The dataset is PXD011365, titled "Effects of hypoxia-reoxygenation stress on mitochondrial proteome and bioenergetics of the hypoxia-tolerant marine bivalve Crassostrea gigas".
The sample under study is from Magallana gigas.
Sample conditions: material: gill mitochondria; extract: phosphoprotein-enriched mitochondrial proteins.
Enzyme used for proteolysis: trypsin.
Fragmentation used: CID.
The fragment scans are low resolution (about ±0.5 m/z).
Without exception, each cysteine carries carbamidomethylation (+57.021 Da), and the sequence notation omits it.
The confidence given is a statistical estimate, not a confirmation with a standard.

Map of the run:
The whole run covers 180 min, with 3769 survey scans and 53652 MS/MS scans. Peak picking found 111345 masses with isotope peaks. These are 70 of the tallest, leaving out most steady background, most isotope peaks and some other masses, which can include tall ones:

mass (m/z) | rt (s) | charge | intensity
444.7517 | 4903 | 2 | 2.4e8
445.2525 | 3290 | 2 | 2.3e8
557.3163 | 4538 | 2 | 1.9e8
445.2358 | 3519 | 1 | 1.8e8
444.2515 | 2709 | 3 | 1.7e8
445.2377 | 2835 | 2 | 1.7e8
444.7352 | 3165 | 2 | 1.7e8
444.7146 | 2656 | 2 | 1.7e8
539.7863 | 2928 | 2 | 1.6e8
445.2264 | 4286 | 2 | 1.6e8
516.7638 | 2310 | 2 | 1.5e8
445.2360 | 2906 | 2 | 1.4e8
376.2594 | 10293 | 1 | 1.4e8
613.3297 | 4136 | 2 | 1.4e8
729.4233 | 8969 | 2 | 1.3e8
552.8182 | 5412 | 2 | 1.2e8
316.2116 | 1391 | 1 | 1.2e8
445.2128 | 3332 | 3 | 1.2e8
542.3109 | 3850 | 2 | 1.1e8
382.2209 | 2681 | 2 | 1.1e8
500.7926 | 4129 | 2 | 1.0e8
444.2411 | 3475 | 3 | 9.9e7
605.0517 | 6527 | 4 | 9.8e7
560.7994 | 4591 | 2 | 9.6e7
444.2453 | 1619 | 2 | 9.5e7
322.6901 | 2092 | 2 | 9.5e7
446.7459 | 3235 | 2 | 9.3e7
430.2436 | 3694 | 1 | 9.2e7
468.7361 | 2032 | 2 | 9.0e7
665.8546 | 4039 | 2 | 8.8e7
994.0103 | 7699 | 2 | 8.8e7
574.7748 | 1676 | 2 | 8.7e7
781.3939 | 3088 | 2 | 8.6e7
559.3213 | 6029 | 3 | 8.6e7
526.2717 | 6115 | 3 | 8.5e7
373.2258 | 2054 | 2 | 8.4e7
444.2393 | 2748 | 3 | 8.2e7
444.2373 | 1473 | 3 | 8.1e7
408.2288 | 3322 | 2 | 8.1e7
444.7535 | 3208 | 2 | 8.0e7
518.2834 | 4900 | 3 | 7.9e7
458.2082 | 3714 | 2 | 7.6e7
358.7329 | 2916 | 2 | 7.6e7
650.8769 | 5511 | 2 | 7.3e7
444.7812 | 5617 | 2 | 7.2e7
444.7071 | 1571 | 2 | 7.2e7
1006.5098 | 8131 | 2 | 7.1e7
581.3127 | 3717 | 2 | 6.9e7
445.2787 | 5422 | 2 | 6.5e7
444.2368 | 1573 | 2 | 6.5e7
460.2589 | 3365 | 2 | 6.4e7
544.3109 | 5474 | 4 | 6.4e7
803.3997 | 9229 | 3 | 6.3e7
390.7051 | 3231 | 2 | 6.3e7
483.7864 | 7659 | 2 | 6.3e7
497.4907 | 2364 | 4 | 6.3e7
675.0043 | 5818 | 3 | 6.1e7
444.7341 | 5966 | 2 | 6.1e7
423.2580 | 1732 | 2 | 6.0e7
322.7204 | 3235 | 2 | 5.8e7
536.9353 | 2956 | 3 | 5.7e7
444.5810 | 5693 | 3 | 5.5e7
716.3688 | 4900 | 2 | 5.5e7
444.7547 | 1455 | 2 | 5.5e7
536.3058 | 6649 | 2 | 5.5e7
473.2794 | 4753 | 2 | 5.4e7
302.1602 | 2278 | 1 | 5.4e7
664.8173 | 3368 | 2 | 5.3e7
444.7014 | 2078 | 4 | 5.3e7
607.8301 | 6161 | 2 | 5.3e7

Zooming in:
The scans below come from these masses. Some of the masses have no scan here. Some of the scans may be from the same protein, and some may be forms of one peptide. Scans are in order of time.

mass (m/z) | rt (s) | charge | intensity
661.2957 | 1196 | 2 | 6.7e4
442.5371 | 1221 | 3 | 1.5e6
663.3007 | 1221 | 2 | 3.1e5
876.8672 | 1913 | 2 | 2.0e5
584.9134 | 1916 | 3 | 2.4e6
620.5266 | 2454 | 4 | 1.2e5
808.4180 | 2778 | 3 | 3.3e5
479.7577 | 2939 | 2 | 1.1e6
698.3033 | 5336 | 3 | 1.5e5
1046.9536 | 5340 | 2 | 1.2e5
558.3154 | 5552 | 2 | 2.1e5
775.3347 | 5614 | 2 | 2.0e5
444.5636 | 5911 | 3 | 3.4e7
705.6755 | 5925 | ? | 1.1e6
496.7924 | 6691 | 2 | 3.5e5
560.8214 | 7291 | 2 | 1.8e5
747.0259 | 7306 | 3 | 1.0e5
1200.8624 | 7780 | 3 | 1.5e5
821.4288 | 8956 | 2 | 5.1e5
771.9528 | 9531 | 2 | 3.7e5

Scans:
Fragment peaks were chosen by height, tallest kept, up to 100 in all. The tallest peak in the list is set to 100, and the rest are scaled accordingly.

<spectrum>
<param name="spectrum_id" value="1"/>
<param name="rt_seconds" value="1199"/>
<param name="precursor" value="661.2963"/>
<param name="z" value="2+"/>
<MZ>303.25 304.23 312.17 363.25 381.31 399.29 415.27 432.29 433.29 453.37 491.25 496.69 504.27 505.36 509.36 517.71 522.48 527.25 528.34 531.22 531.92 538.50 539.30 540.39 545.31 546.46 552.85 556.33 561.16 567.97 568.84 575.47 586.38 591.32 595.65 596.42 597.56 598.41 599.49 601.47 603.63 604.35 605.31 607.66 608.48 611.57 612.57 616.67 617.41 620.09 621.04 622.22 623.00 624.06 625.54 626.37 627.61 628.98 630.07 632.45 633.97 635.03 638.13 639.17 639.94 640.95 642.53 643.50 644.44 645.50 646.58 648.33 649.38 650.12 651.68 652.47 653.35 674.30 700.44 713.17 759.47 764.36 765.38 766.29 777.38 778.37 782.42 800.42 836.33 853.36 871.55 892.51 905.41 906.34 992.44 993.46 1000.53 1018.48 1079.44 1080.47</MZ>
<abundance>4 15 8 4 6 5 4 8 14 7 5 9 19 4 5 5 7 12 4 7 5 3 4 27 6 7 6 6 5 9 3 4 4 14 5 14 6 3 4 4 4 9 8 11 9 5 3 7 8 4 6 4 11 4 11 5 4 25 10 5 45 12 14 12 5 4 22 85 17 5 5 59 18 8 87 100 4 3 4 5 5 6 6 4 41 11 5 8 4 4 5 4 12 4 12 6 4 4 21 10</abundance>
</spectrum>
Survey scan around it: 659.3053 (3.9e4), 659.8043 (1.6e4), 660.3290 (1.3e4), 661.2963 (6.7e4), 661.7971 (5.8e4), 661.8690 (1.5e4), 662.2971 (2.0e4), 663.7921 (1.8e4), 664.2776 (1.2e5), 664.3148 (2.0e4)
Leading candidate: ELSSQEGSAEER
How sure: almost certain, 99%
Protein: Lysophospholipid acyltransferase 7 (A0A8W8JFF0, Magallana gigas)
Ion assignments:
304.23  y2
433.29  y3
504.27  y4
591.32  y5
648.33  y6
777.38  y7
905.41  y8
992.44  y9
496.69  y9 2+
1079.44  y10
540.39  y10 2+
545.31  b5
674.30  b6
1018.48  b10
415.27  y3-H2O
312.17  b3-H2O
399.29  b4-H2O
527.25  b5-H2O
800.42  b8-H2O
1000.53  b10-H2O
652.47  precursor-H2O 2+
505.36  y4 M+1
649.38  y6 M+1
778.37  y7 M+1
906.34  y8 M+1
993.46  y9 M+1
1080.47  y10 M+1

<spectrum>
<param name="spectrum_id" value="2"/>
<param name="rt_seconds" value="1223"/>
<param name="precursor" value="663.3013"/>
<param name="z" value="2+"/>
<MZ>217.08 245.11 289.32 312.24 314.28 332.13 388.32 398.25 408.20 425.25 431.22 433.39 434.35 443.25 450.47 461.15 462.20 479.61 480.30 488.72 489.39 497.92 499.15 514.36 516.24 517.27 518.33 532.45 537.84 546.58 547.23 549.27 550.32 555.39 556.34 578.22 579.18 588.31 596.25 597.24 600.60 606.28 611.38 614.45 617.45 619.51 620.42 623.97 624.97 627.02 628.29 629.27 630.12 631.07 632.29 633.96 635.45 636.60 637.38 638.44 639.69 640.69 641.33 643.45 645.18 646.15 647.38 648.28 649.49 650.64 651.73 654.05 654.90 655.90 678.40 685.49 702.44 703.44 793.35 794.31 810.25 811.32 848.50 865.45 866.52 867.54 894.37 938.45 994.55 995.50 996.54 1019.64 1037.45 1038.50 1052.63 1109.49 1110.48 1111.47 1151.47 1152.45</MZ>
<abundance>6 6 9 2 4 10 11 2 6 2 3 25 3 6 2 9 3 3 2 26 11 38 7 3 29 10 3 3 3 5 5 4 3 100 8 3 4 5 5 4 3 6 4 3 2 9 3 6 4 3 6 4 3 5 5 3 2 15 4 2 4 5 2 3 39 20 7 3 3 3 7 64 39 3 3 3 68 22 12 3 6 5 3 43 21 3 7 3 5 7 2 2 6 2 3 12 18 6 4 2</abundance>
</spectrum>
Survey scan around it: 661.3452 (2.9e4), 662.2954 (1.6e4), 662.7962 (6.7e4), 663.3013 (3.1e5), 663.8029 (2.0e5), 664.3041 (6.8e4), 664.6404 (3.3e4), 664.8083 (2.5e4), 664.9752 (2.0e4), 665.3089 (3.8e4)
Leading candidate: SEDEYGEKVNR
How sure: almost certain, 99%
Protein: Cholecystokinin receptor (CGI_10019611, K1PWJ3, Magallana gigas)
Ion assignments:
289.32  y2
388.32  y3
516.24  y4
645.18  y5
702.44  y6
865.45  y7
433.39  y7 2+
994.55  y8
497.92  y8 2+
1109.49  y9
555.39  y9 2+
217.08  b2
332.13  b3
461.15  b4
810.25  b7
938.45  b8
1037.45  b9
1151.47  b10
628.29  y5-NH3
488.72  y8-H2O 2+
443.25  b4-H2O
606.28  b5-H2O
654.05  precursor-H2O 2+
462.20  b4 M+1
517.27  y4 M+1
646.15  y5 M+1
703.44  y6 M+1
866.52  y7 M+1
1038.50  b9 M+1
1152.45  b10 M+1

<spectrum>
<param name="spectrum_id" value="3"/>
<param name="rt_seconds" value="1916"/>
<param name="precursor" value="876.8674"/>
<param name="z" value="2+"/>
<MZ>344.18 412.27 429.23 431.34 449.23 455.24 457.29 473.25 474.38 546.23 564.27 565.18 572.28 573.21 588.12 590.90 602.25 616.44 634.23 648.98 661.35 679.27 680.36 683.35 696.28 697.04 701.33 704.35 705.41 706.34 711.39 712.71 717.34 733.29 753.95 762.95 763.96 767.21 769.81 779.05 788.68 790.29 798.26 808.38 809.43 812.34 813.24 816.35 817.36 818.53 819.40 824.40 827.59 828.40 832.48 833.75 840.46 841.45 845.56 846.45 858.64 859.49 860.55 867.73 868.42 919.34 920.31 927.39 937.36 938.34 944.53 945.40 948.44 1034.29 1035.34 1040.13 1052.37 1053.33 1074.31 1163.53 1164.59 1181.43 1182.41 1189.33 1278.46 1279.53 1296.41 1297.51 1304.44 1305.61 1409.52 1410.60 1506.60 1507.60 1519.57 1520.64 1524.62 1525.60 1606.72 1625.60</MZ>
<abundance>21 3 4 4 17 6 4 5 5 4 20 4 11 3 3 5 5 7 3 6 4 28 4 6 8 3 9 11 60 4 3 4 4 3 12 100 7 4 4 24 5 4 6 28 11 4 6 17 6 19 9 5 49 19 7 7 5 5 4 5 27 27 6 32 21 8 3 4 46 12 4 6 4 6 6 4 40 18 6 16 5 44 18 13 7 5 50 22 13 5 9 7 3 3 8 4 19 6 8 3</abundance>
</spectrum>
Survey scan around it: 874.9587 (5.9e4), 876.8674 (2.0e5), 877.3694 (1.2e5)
Leading candidate: VEDLDEDEEDDSKSK
How sure: almost certain, 99%
Protein: Heat shock protein HSP 90-alpha 1 (CGI_10017621, K1PNQ5, Magallana gigas)
Ion assignments:
449.23  y4
564.27  y5
679.27  y6
808.38  y7
937.36  y8
1052.37  y9
1181.43  y10
1296.41  y11
1409.52  y12
705.41  y12 2+
1524.62  y13
762.95  y13 2+
827.59  y14 2+
457.29  b4
572.28  b5
701.33  b6
816.35  b7
945.40  b8
1074.31  b9
1189.33  b10
1304.44  b11
1519.57  b13
1606.72  b14
546.23  y5-H2O
661.35  y6-H2O
790.29  y7-H2O
919.34  y8-H2O
1035.34  y9-NH3
1278.46  y11-H2O
1506.60  y13-H2O
753.95  y13-H2O 2+
818.53  y14-H2O 2+
683.35  b6-H2O
798.26  b7-H2O
927.39  b8-H2O
429.23  a4
344.18  b3 or y3-H2O
867.73  precursor-H2O 2+
565.18  y5 M+1
573.21  b5 M+1
680.36  y6 M+1
809.43  y7 M+1
817.36  b7 M+1
938.34  y8 M+1
1053.33  y9 M+1
1182.41  y10 M+1
1297.51  y11 M+1
1305.61  b11 M+1
1410.60  y12 M+1
1520.64  b13 M+1
1525.60  y13 M+1

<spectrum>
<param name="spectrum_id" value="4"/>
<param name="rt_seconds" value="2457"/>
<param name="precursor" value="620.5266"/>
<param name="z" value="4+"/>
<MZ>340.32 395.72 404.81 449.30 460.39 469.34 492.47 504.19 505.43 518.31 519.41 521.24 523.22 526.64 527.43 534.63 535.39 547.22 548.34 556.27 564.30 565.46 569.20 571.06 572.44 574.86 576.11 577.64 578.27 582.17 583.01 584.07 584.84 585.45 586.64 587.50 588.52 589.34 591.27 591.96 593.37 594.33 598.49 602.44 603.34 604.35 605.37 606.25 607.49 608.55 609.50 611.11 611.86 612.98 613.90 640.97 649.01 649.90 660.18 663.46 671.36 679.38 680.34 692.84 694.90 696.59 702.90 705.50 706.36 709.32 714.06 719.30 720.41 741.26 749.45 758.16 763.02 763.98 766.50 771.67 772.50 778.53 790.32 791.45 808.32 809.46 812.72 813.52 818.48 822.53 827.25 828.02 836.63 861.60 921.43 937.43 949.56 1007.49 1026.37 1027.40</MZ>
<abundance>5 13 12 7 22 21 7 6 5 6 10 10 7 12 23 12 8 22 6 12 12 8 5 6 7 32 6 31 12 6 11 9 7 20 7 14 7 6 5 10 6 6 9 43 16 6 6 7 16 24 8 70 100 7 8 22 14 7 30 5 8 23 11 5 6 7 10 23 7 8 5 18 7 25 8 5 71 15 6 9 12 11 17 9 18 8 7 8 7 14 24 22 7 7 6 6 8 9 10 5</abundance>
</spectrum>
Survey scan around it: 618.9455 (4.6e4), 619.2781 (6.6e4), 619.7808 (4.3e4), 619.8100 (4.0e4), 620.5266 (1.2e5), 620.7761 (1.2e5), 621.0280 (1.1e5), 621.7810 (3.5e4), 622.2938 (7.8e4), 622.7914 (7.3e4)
Relative to scan 3, this peptide measures about 726.36 Da heavier. The peaks in common include that scan's y4, y5, y6, y7 and y13 2+.
Leading candidate: EEDKPKVEDLDEDEEDDSKSK
How sure: almost certain, 99%
Protein: Heat shock protein HSP 90-alpha 1 (CGI_10017621, K1PNQ5, Magallana gigas)
Ion assignments:
449.30  y4
564.30  y5
679.38  y6
808.32  y7
591.27  y10 2+
649.01  y11 2+
763.02  y13 2+
547.22  y5-NH3
790.32  y7-H2O
709.32  b6-H2O
705.50  y12 2+ or b12-H2O 2+
827.25  y14 2+ or b14-H2O 2+
548.34  y5-NH3 M+1
680.34  y6 M+1
791.45  y7-H2O M+1
809.46  y7 M+1

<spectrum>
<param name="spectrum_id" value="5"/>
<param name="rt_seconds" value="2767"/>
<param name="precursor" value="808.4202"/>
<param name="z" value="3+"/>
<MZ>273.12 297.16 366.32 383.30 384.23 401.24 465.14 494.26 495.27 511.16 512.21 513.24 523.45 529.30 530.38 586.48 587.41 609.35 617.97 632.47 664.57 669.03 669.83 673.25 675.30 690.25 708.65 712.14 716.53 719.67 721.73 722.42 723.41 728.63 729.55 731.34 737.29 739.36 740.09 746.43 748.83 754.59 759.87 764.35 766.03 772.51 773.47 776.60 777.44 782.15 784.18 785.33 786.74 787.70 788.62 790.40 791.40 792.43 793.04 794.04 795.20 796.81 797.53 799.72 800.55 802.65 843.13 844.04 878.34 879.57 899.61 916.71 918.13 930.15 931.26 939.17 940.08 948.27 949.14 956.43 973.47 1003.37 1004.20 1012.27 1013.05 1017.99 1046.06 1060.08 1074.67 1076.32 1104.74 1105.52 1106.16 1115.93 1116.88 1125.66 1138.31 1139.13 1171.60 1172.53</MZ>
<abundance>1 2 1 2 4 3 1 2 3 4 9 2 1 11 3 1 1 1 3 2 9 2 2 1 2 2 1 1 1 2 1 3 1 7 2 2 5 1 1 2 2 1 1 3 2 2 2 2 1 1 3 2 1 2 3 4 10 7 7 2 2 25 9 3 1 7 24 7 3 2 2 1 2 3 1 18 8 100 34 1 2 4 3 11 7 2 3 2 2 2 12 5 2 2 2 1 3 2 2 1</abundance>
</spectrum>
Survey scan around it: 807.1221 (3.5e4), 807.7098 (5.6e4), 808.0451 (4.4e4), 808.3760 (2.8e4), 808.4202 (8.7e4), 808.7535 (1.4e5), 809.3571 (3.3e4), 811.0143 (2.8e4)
Leading candidate: QSGQQPITQQRPTNQSDIQIR
How sure: almost certain, 99%
Protein: CARD domain-containing protein (A0A8W8LDG4, Magallana gigas)
Ion assignments:
731.34  y6
1074.67  y9
1171.60  y10
664.57  y11 2+
728.63  y12 2+
843.13  y14 2+
899.61  y15 2+
1012.27  y17 2+
1104.74  y19 2+
401.24  b4
384.23  b4-NH3
722.42  b7-NH3
512.21  b5-NH3 or y4-NH3
529.30  y4 or b5
939.17  b17-H2O 2+ or y16-H2O 2+
948.27  y16 2+ or b17 2+
723.41  b7-NH3 M+1
1172.53  y10 M+1

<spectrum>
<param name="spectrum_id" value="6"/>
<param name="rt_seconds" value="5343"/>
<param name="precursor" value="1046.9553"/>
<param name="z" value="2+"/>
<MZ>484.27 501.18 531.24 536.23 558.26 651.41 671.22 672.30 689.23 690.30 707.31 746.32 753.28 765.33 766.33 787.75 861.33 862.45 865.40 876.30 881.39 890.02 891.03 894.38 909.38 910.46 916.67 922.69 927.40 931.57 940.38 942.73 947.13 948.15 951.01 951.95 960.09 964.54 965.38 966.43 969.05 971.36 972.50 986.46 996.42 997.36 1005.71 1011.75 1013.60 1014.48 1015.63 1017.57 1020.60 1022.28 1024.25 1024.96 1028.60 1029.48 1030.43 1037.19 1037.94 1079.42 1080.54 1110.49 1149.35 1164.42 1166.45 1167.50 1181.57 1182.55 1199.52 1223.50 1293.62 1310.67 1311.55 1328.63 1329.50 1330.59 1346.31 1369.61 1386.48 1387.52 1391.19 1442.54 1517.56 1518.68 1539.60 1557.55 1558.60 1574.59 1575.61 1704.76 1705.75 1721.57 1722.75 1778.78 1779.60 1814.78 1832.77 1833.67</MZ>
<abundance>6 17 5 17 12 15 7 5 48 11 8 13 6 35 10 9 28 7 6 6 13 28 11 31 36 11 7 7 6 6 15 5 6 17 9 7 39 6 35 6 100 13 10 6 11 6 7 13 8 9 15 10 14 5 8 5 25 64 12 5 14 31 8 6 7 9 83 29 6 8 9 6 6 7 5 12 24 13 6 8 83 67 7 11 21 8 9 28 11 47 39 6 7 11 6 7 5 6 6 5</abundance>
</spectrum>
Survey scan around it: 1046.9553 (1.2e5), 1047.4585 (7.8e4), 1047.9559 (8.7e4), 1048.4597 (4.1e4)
Leading candidate: GVGTGFGMGYSNAENDFQNK
How sure: almost certain, 99%
Protein: Cholecystokinin receptor (CGI_10019611, K1PWJ3, Magallana gigas)
Ion assignments:
536.23  y4
651.41  y5
765.33  y6
894.38  y7
965.38  y8
1079.42  y9
1166.45  y10
1329.50  y11
1386.48  y12
1517.56  y13
1574.59  y14
787.75  y14 2+
1721.57  y15
861.33  y15 2+
1778.78  y16
890.02  y16 2+
940.38  y17 2+
969.05  y18 2+
707.31  b8
927.40  b10
1014.48  b11
1199.52  b13
1328.63  b14
1442.54  b15
1557.55  b16
1832.77  b18
876.30  y7-H2O
1149.35  y10-NH3
1369.61  y12-NH3
960.09  y18-H2O 2+
501.18  b6-H2O
558.26  b7-H2O
689.23  b8-H2O
746.32  b9-H2O
909.38  b10-H2O
996.42  b11-H2O
1110.49  b12-H2O
1181.57  b13-H2O
1182.55  b13-NH3
1539.60  b16-H2O
1814.78  b18-H2O
986.46  a11
1037.94  precursor-H2O 2+
690.30  b8-H2O M+1
766.33  y6 M+1
910.46  b10-H2O M+1
966.43  y8 M+1
1080.54  y9 M+1
1167.50  y10 M+1
1330.59  y11 M+1
1387.52  y12 M+1
1518.68  y13 M+1
1558.60  b16 M+1
1575.61  y14 M+1
1722.75  y15 M+1
1779.60  y16 M+1
1833.67  b18 M+1

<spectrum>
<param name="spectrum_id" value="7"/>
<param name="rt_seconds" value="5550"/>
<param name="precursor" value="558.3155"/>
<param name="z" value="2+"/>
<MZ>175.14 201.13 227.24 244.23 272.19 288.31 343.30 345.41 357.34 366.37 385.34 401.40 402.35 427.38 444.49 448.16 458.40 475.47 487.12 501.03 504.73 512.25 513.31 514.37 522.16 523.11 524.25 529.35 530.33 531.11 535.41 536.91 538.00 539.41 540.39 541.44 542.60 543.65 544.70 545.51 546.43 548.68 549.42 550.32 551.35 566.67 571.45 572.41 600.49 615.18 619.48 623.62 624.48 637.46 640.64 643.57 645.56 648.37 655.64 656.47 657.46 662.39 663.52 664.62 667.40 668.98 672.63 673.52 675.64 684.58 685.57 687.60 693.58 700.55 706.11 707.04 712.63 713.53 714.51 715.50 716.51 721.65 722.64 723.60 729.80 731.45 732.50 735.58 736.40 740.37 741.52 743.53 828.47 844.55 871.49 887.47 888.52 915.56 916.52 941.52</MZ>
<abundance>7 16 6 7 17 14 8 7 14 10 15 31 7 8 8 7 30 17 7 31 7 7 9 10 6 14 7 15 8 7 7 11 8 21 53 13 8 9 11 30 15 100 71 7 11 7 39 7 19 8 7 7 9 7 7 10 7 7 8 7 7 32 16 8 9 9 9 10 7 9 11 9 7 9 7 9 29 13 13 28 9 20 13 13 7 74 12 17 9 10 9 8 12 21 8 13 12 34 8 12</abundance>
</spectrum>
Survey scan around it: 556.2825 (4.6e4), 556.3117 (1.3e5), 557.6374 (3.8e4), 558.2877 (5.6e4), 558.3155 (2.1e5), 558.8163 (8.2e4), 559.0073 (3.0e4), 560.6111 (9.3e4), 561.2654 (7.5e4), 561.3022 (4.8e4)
Leading candidate: AEALCGILLR
How sure: almost certain, 99%
Protein: a variant or close relative of CARD domain-containing protein (A0A8W8LDG4, Magallana gigas)
Ion assignments:
175.14  y1
288.31  y2
401.40  y3
514.37  y4
571.45  y5
731.45  y6
366.37  y6 2+
844.55  y7
915.56  y8
458.40  y8 2+
201.13  b2
272.19  b3
385.34  b4
715.50  b7
828.47  b8
941.52  b9
244.23  a3
549.42  precursor-H2O 2+
402.35  y3 M+1
572.41  y5 M+1
716.51  b7 M+1
732.50  y6 M+1
916.52  y8 M+1

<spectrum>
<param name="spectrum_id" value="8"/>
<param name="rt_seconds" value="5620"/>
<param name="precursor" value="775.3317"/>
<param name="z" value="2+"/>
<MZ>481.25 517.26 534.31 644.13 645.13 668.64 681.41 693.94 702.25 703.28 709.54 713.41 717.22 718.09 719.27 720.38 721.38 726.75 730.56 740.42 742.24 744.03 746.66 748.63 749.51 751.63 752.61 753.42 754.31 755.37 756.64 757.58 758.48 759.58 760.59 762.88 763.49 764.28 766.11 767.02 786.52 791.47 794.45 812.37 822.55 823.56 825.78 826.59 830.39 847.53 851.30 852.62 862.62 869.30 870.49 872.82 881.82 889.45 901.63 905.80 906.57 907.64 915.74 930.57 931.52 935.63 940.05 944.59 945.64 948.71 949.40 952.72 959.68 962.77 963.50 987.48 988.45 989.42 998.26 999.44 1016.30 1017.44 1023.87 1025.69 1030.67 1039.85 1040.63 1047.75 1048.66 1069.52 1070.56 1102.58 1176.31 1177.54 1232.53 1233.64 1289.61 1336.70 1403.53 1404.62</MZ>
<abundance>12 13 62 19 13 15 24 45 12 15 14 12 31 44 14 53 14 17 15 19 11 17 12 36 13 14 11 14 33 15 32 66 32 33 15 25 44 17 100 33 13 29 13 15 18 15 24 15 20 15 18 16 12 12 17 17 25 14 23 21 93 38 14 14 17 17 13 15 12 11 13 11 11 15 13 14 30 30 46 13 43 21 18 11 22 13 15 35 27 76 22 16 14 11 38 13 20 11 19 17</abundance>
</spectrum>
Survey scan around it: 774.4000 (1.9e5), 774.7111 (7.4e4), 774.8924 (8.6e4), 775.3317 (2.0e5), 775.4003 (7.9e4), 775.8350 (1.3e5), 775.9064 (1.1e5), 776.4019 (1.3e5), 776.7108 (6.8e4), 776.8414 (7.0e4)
Leading candidate: STEYYDAWCLNK
How sure: almost certain, 99%
Protein: Annexin (A0A8W8MRX7, Magallana gigas)
Ion assignments:
534.31  y4
720.38  y5
791.47  y6
906.57  y7
1069.52  y8
1232.53  y9
681.41  y10 2+
481.25  b4
830.39  b7
1016.30  b8
1289.61  b10
1403.53  b11
517.26  y4-NH3
889.45  y7-NH3
812.37  b7-H2O
766.11  precursor-H2O 2+
721.38  y5 M+1
907.64  y7 M+1
1017.44  b8 M+1
1070.56  y8 M+1
1233.64  y9 M+1
1404.62  b11 M+1

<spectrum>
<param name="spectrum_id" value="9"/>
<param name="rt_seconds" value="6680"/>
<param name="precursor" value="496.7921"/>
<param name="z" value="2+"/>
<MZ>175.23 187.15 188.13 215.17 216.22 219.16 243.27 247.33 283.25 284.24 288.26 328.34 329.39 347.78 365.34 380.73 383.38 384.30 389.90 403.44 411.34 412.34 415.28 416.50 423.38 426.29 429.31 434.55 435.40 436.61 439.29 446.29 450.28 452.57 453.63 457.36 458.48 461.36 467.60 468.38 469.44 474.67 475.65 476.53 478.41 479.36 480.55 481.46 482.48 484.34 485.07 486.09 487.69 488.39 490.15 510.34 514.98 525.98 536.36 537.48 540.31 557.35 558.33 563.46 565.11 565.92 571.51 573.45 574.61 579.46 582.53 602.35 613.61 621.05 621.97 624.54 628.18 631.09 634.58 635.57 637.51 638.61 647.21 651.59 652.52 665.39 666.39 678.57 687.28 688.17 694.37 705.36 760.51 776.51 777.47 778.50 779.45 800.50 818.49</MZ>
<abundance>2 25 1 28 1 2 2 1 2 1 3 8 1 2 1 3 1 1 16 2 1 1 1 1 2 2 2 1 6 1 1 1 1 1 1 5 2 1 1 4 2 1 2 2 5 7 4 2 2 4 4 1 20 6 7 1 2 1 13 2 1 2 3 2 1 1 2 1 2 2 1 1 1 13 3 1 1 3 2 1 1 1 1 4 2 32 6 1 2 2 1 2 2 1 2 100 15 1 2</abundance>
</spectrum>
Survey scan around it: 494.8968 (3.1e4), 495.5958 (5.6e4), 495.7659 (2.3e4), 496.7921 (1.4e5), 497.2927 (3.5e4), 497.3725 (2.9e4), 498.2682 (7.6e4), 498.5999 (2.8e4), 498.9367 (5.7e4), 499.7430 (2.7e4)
Leading candidate: TLIETFLR
How sure: almost certain, 99%
Protein: CARD domain-containing protein (A0A8W8LDG4, Magallana gigas)
Ion assignments:
288.26  y2
435.40  y3
536.36  y4
665.39  y5
778.50  y6
389.90  y6 2+
215.17  b2
328.34  b3
457.36  b4
558.33  b5
818.49  b7
760.51  y6-H2O
187.15  a2
487.69  precursor-H2O 2+
458.48  b4 M+1
537.48  y4 M+1
666.39  y5 M+1
779.45  y6 M+1

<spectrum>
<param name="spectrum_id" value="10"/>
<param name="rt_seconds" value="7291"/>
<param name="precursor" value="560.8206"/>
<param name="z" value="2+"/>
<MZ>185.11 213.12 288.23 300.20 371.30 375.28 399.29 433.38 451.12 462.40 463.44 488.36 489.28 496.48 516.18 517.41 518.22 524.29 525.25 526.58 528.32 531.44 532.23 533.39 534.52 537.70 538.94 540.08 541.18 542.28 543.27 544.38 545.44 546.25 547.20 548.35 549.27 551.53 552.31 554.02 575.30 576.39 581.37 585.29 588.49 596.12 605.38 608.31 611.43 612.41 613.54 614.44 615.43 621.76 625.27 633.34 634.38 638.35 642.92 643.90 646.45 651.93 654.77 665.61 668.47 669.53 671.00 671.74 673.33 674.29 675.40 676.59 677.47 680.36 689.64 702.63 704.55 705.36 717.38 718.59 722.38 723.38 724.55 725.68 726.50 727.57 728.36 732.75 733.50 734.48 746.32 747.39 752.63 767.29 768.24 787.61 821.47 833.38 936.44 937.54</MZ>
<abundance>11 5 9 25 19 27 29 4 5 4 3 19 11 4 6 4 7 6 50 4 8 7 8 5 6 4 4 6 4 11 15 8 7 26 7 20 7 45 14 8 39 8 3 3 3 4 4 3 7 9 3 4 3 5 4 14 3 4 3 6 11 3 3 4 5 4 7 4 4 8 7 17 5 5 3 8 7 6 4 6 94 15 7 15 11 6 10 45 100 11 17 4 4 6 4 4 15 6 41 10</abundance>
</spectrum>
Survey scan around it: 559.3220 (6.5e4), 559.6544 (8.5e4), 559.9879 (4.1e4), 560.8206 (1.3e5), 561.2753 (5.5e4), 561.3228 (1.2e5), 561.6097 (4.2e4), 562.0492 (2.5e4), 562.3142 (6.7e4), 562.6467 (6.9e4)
Leading candidate: ALDVFSLSIR
How sure: almost certain, 99%
Protein: CARD domain-containing protein (A0A8W8LDG4, Magallana gigas)
Ion assignments:
288.23  y2
375.28  y3
488.36  y4
575.30  y5
722.38  y6
821.47  y7
936.44  y8
525.25  y9 2+
185.11  b2
300.20  b3
399.29  b4
546.25  b5
633.34  b6
746.32  b7
833.38  b8
528.32  b5-H2O
728.36  b7-H2O
371.30  a4
551.53  precursor-H2O 2+
547.20  b5 M+1
576.39  y5 M+1
634.38  b6 M+1
723.38  y6 M+1
747.39  b7 M+1
937.54  y8 M+1

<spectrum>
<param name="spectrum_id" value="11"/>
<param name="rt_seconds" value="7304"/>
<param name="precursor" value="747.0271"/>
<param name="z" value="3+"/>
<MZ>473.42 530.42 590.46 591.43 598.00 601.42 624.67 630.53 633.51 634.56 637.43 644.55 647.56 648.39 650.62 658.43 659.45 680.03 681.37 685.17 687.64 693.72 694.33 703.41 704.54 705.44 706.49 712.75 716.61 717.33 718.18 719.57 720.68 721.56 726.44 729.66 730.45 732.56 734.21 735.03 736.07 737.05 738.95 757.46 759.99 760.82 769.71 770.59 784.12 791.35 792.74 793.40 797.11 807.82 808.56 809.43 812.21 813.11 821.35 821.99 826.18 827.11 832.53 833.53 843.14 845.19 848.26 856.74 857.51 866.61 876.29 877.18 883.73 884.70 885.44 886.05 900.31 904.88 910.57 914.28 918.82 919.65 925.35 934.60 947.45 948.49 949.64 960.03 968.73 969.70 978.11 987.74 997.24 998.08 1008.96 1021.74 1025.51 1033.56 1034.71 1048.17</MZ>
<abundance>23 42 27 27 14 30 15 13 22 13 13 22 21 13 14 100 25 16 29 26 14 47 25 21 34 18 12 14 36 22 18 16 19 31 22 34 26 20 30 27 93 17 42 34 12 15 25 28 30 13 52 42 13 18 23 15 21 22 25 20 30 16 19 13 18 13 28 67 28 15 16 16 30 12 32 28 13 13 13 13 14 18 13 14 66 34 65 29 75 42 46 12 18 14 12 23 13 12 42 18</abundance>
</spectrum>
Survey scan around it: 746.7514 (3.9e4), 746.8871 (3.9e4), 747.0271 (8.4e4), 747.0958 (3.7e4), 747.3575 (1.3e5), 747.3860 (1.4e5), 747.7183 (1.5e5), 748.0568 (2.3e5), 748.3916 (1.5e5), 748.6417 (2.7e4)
Leading candidate: no confident match

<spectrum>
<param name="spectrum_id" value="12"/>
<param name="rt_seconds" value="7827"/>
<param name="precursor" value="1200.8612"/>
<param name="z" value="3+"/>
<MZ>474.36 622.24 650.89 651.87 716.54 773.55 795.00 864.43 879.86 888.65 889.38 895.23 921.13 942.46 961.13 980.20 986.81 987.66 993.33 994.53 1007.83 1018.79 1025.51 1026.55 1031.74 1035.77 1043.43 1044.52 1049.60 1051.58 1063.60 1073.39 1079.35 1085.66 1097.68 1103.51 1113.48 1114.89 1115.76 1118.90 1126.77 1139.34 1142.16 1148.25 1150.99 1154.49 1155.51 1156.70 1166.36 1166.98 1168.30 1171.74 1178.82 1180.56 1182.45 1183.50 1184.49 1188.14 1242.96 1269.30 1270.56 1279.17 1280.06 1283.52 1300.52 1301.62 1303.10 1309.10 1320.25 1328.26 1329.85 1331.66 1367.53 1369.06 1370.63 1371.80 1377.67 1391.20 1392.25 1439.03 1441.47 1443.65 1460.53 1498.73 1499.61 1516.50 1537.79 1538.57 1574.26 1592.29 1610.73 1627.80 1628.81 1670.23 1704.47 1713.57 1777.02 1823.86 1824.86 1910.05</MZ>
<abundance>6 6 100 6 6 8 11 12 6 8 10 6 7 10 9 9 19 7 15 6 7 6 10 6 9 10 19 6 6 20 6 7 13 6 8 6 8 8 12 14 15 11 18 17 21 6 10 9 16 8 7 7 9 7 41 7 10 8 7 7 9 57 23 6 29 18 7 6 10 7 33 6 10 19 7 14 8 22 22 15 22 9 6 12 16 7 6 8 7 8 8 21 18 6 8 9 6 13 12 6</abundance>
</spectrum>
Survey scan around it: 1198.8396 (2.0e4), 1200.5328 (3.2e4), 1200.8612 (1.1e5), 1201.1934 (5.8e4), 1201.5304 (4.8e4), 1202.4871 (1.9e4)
Leading candidate: LGLGIDEDETPETQ(deam)EPVTEDMPPLEGDEDDASR
How sure: more likely than not, 65%
Other possibilities: LGLGIDEDETPETQEPVTEDMPPLEGDEDDASR at M+1 (less likely, 20%)
The extra dalton could be deamidation or an isotope peak.
Protein: Heat shock protein HSP 90-alpha 1 (CGI_10017621, K1PNQ5, Magallana gigas)
Ion assignments, assuming the first:
864.43  y8
993.33  y9
1300.52  y12
650.89  y12 2+
986.81  y18 2+
1051.58  y19 2+
1166.36  y21 2+
1279.17  y23 2+
1329.85  y24 2+
1516.50  y27 2+
1574.26  y28 2+
942.46  b9
1043.43  b10
1370.63  b13
1499.61  b14
1085.66  b20 2+
1150.99  b21 2+
1369.06  b25 2+
1670.23  b31 2+
1713.57  b32 2+
1283.52  y12-NH3
879.86  y16-H2O 2+
1270.56  y23-H2O 2+
1025.51  b10-H2O
1610.73  b15-H2O
1142.16  b21-H2O 2+
1026.55  b10-H2O M+1
1044.52  b10 M+1
1301.62  y12 M+1

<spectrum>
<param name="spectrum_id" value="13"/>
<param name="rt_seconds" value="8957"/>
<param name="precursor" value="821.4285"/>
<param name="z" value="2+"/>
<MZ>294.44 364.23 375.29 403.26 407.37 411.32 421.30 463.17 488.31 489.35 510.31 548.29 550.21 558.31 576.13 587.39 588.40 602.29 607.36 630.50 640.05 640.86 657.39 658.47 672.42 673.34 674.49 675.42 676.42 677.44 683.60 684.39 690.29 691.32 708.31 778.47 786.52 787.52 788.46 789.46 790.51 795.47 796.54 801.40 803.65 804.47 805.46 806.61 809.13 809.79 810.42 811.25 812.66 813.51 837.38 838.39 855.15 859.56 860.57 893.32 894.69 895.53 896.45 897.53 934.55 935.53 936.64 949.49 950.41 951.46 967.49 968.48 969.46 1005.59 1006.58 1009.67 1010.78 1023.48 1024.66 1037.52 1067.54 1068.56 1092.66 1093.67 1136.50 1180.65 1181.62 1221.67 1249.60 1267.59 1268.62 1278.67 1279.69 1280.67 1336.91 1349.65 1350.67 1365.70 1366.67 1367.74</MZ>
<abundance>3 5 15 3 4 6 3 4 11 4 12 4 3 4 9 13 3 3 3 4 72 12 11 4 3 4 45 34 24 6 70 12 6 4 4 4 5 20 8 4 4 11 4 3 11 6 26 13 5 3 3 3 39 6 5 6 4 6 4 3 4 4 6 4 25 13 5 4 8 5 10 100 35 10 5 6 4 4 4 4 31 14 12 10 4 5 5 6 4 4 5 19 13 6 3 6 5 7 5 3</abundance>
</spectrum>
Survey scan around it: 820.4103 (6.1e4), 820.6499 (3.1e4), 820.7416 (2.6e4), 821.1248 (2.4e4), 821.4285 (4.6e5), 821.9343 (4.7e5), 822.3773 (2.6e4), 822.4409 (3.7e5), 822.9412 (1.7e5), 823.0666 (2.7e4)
Leading candidate: FGTDESAFLSVLSIR
How sure: almost certain, 99%
Protein: Annexin (A0A8W8MRX7, Magallana gigas)
Ion assignments:
375.29  y3
488.31  y4
587.39  y5
674.49  y6
787.52  y7
934.55  y8
1005.59  y9
1092.66  y10
1221.67  y11
421.30  b4
550.21  b5
708.31  b7
968.48  b9
1267.59  b12
657.39  y6-NH3
403.26  b4-H2O
690.29  b7-H2O
837.38  b8-H2O
950.41  b9-H2O
1037.52  b10-H2O
1136.50  b11-H2O
1249.60  b12-H2O
812.66  precursor-H2O 2+
489.35  y4 M+1
588.40  y5 M+1
658.47  y6-NH3 M+1
788.46  y7 M+1
935.53  y8 M+1
951.46  b9-H2O M+1
969.46  b9 M+1
1006.58  y9 M+1
1093.67  y10 M+1

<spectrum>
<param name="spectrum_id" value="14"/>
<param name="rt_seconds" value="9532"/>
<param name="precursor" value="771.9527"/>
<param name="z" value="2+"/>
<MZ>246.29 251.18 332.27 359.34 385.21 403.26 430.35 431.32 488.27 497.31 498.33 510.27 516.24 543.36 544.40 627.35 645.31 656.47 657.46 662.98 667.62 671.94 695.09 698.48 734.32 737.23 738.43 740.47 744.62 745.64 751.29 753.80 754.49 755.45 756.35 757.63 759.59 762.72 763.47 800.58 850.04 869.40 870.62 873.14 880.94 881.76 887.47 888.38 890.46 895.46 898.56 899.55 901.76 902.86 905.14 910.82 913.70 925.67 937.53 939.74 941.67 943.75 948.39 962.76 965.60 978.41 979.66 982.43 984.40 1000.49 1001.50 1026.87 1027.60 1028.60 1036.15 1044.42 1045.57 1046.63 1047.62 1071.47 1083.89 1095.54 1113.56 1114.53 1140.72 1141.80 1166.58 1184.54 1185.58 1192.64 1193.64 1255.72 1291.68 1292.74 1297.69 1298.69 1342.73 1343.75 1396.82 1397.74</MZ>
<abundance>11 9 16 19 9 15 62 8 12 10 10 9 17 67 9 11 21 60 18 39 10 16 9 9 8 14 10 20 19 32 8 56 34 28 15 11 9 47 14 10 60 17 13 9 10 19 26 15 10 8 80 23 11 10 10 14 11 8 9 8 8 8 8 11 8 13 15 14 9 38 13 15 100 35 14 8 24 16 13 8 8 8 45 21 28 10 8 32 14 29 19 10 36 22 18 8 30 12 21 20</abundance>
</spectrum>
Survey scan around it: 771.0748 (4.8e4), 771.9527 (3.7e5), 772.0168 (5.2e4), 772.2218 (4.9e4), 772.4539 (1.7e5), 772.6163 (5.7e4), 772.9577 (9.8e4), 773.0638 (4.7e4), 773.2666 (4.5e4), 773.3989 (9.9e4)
Leading candidate: LSSDLEELILALVK
How sure: almost certain, 99%
Protein: a variant or close relative of Annexin (A0A8W8MRX7, Magallana gigas)
Ion assignments:
246.29  y2
359.34  y3
430.35  y4
543.36  y5
656.47  y6
898.56  y8
1027.60  y9
1140.72  y10
1255.72  y11
1342.73  y12
671.94  y12 2+
403.26  b4
516.24  b5
645.31  b6
887.47  b8
1000.49  b9
1113.56  b10
1184.54  b11
1297.69  b12
1396.82  b13
627.35  b6-H2O
869.40  b8-H2O
982.43  b9-H2O
1095.54  b10-H2O
1166.58  b11-H2O
488.27  a5
385.21  b4-H2O or y7 2+
762.72  precursor-H2O 2+
431.32  y4 M+1
544.40  y5 M+1
657.46  y6 M+1
888.38  b8 M+1
899.55  y8 M+1
1001.50  b9 M+1
1028.60  y9 M+1
1114.53  b10 M+1
1141.80  y10 M+1
1185.58  b11 M+1
1298.69  b12 M+1
1343.75  y12 M+1
1397.74  b13 M+1

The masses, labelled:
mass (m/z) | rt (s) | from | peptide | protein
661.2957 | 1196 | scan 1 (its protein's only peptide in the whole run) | ELSSQEGSAEER | Lysophospholipid acyltransferase 7 (A0A8W8JFF0) (rests on one peptide)
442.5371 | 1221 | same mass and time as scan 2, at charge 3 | SEDEYGEKVNR | Cholecystokinin receptor (K1PWJ3)
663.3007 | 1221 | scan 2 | SEDEYGEKVNR | Cholecystokinin receptor (K1PWJ3)
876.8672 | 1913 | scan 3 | VEDLDEDEEDDSKSK | Heat shock protein HSP 90-alpha 1 (K1PNQ5)
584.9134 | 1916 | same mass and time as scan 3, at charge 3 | VEDLDEDEEDDSKSK | Heat shock protein HSP 90-alpha 1 (K1PNQ5)
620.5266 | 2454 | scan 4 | EEDKPKVEDLDEDEEDDSKSK | Heat shock protein HSP 90-alpha 1 (K1PNQ5)
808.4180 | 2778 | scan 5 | QSGQQPITQQRPTNQSDIQIR | CARD domain-containing protein (A0A8W8LDG4)
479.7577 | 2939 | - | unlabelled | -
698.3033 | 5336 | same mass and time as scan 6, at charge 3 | GVGTGFGMGYSNAENDFQNK | Cholecystokinin receptor (K1PWJ3)
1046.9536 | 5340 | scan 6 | GVGTGFGMGYSNAENDFQNK | Cholecystokinin receptor (K1PWJ3)
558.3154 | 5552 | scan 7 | AEALCGILLR | a variant or close relative of CARD domain-containing protein (A0A8W8LDG4)
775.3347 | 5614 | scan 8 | STEYYDAWCLNK | Annexin (A0A8W8MRX7)
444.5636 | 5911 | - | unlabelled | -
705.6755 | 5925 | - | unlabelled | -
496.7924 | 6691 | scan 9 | TLIETFLR | CARD domain-containing protein (A0A8W8LDG4)
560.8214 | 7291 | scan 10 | ALDVFSLSIR | CARD domain-containing protein (A0A8W8LDG4)
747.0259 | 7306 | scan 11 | unlabelled | -
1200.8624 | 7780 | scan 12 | LGLGIDEDETPETQ(deam)EPVTEDMPPLEGDEDDASR (uncertain) | Heat shock protein HSP 90-alpha 1 (K1PNQ5)
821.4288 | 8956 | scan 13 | FGTDESAFLSVLSIR | Annexin (A0A8W8MRX7)
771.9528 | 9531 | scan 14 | LSSDLEELILALVK | a variant or close relative of Annexin (A0A8W8MRX7)

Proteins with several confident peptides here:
- Scans 2 and 6: 2 peptides of Cholecystokinin receptor (CGI_10019611, K1PWJ3, Magallana gigas). These scans cover residues 384-394 and 412-431 of its 447 residues.
- Scans 3, 4 and 12: 3 peptides of Heat shock protein HSP 90-alpha 1 (CGI_10017621, K1PNQ5, Magallana gigas). These scans cover residues 244-264 and 685-717 of its 722 residues.
- Scans 5, 7, 9 and 10: 4 peptides of CARD domain-containing protein (A0A8W8LDG4, Magallana gigas) or of its close relatives.
- Scans 8, 13 and 14: 3 peptides of Annexin (A0A8W8MRX7, Magallana gigas) or of its close relatives.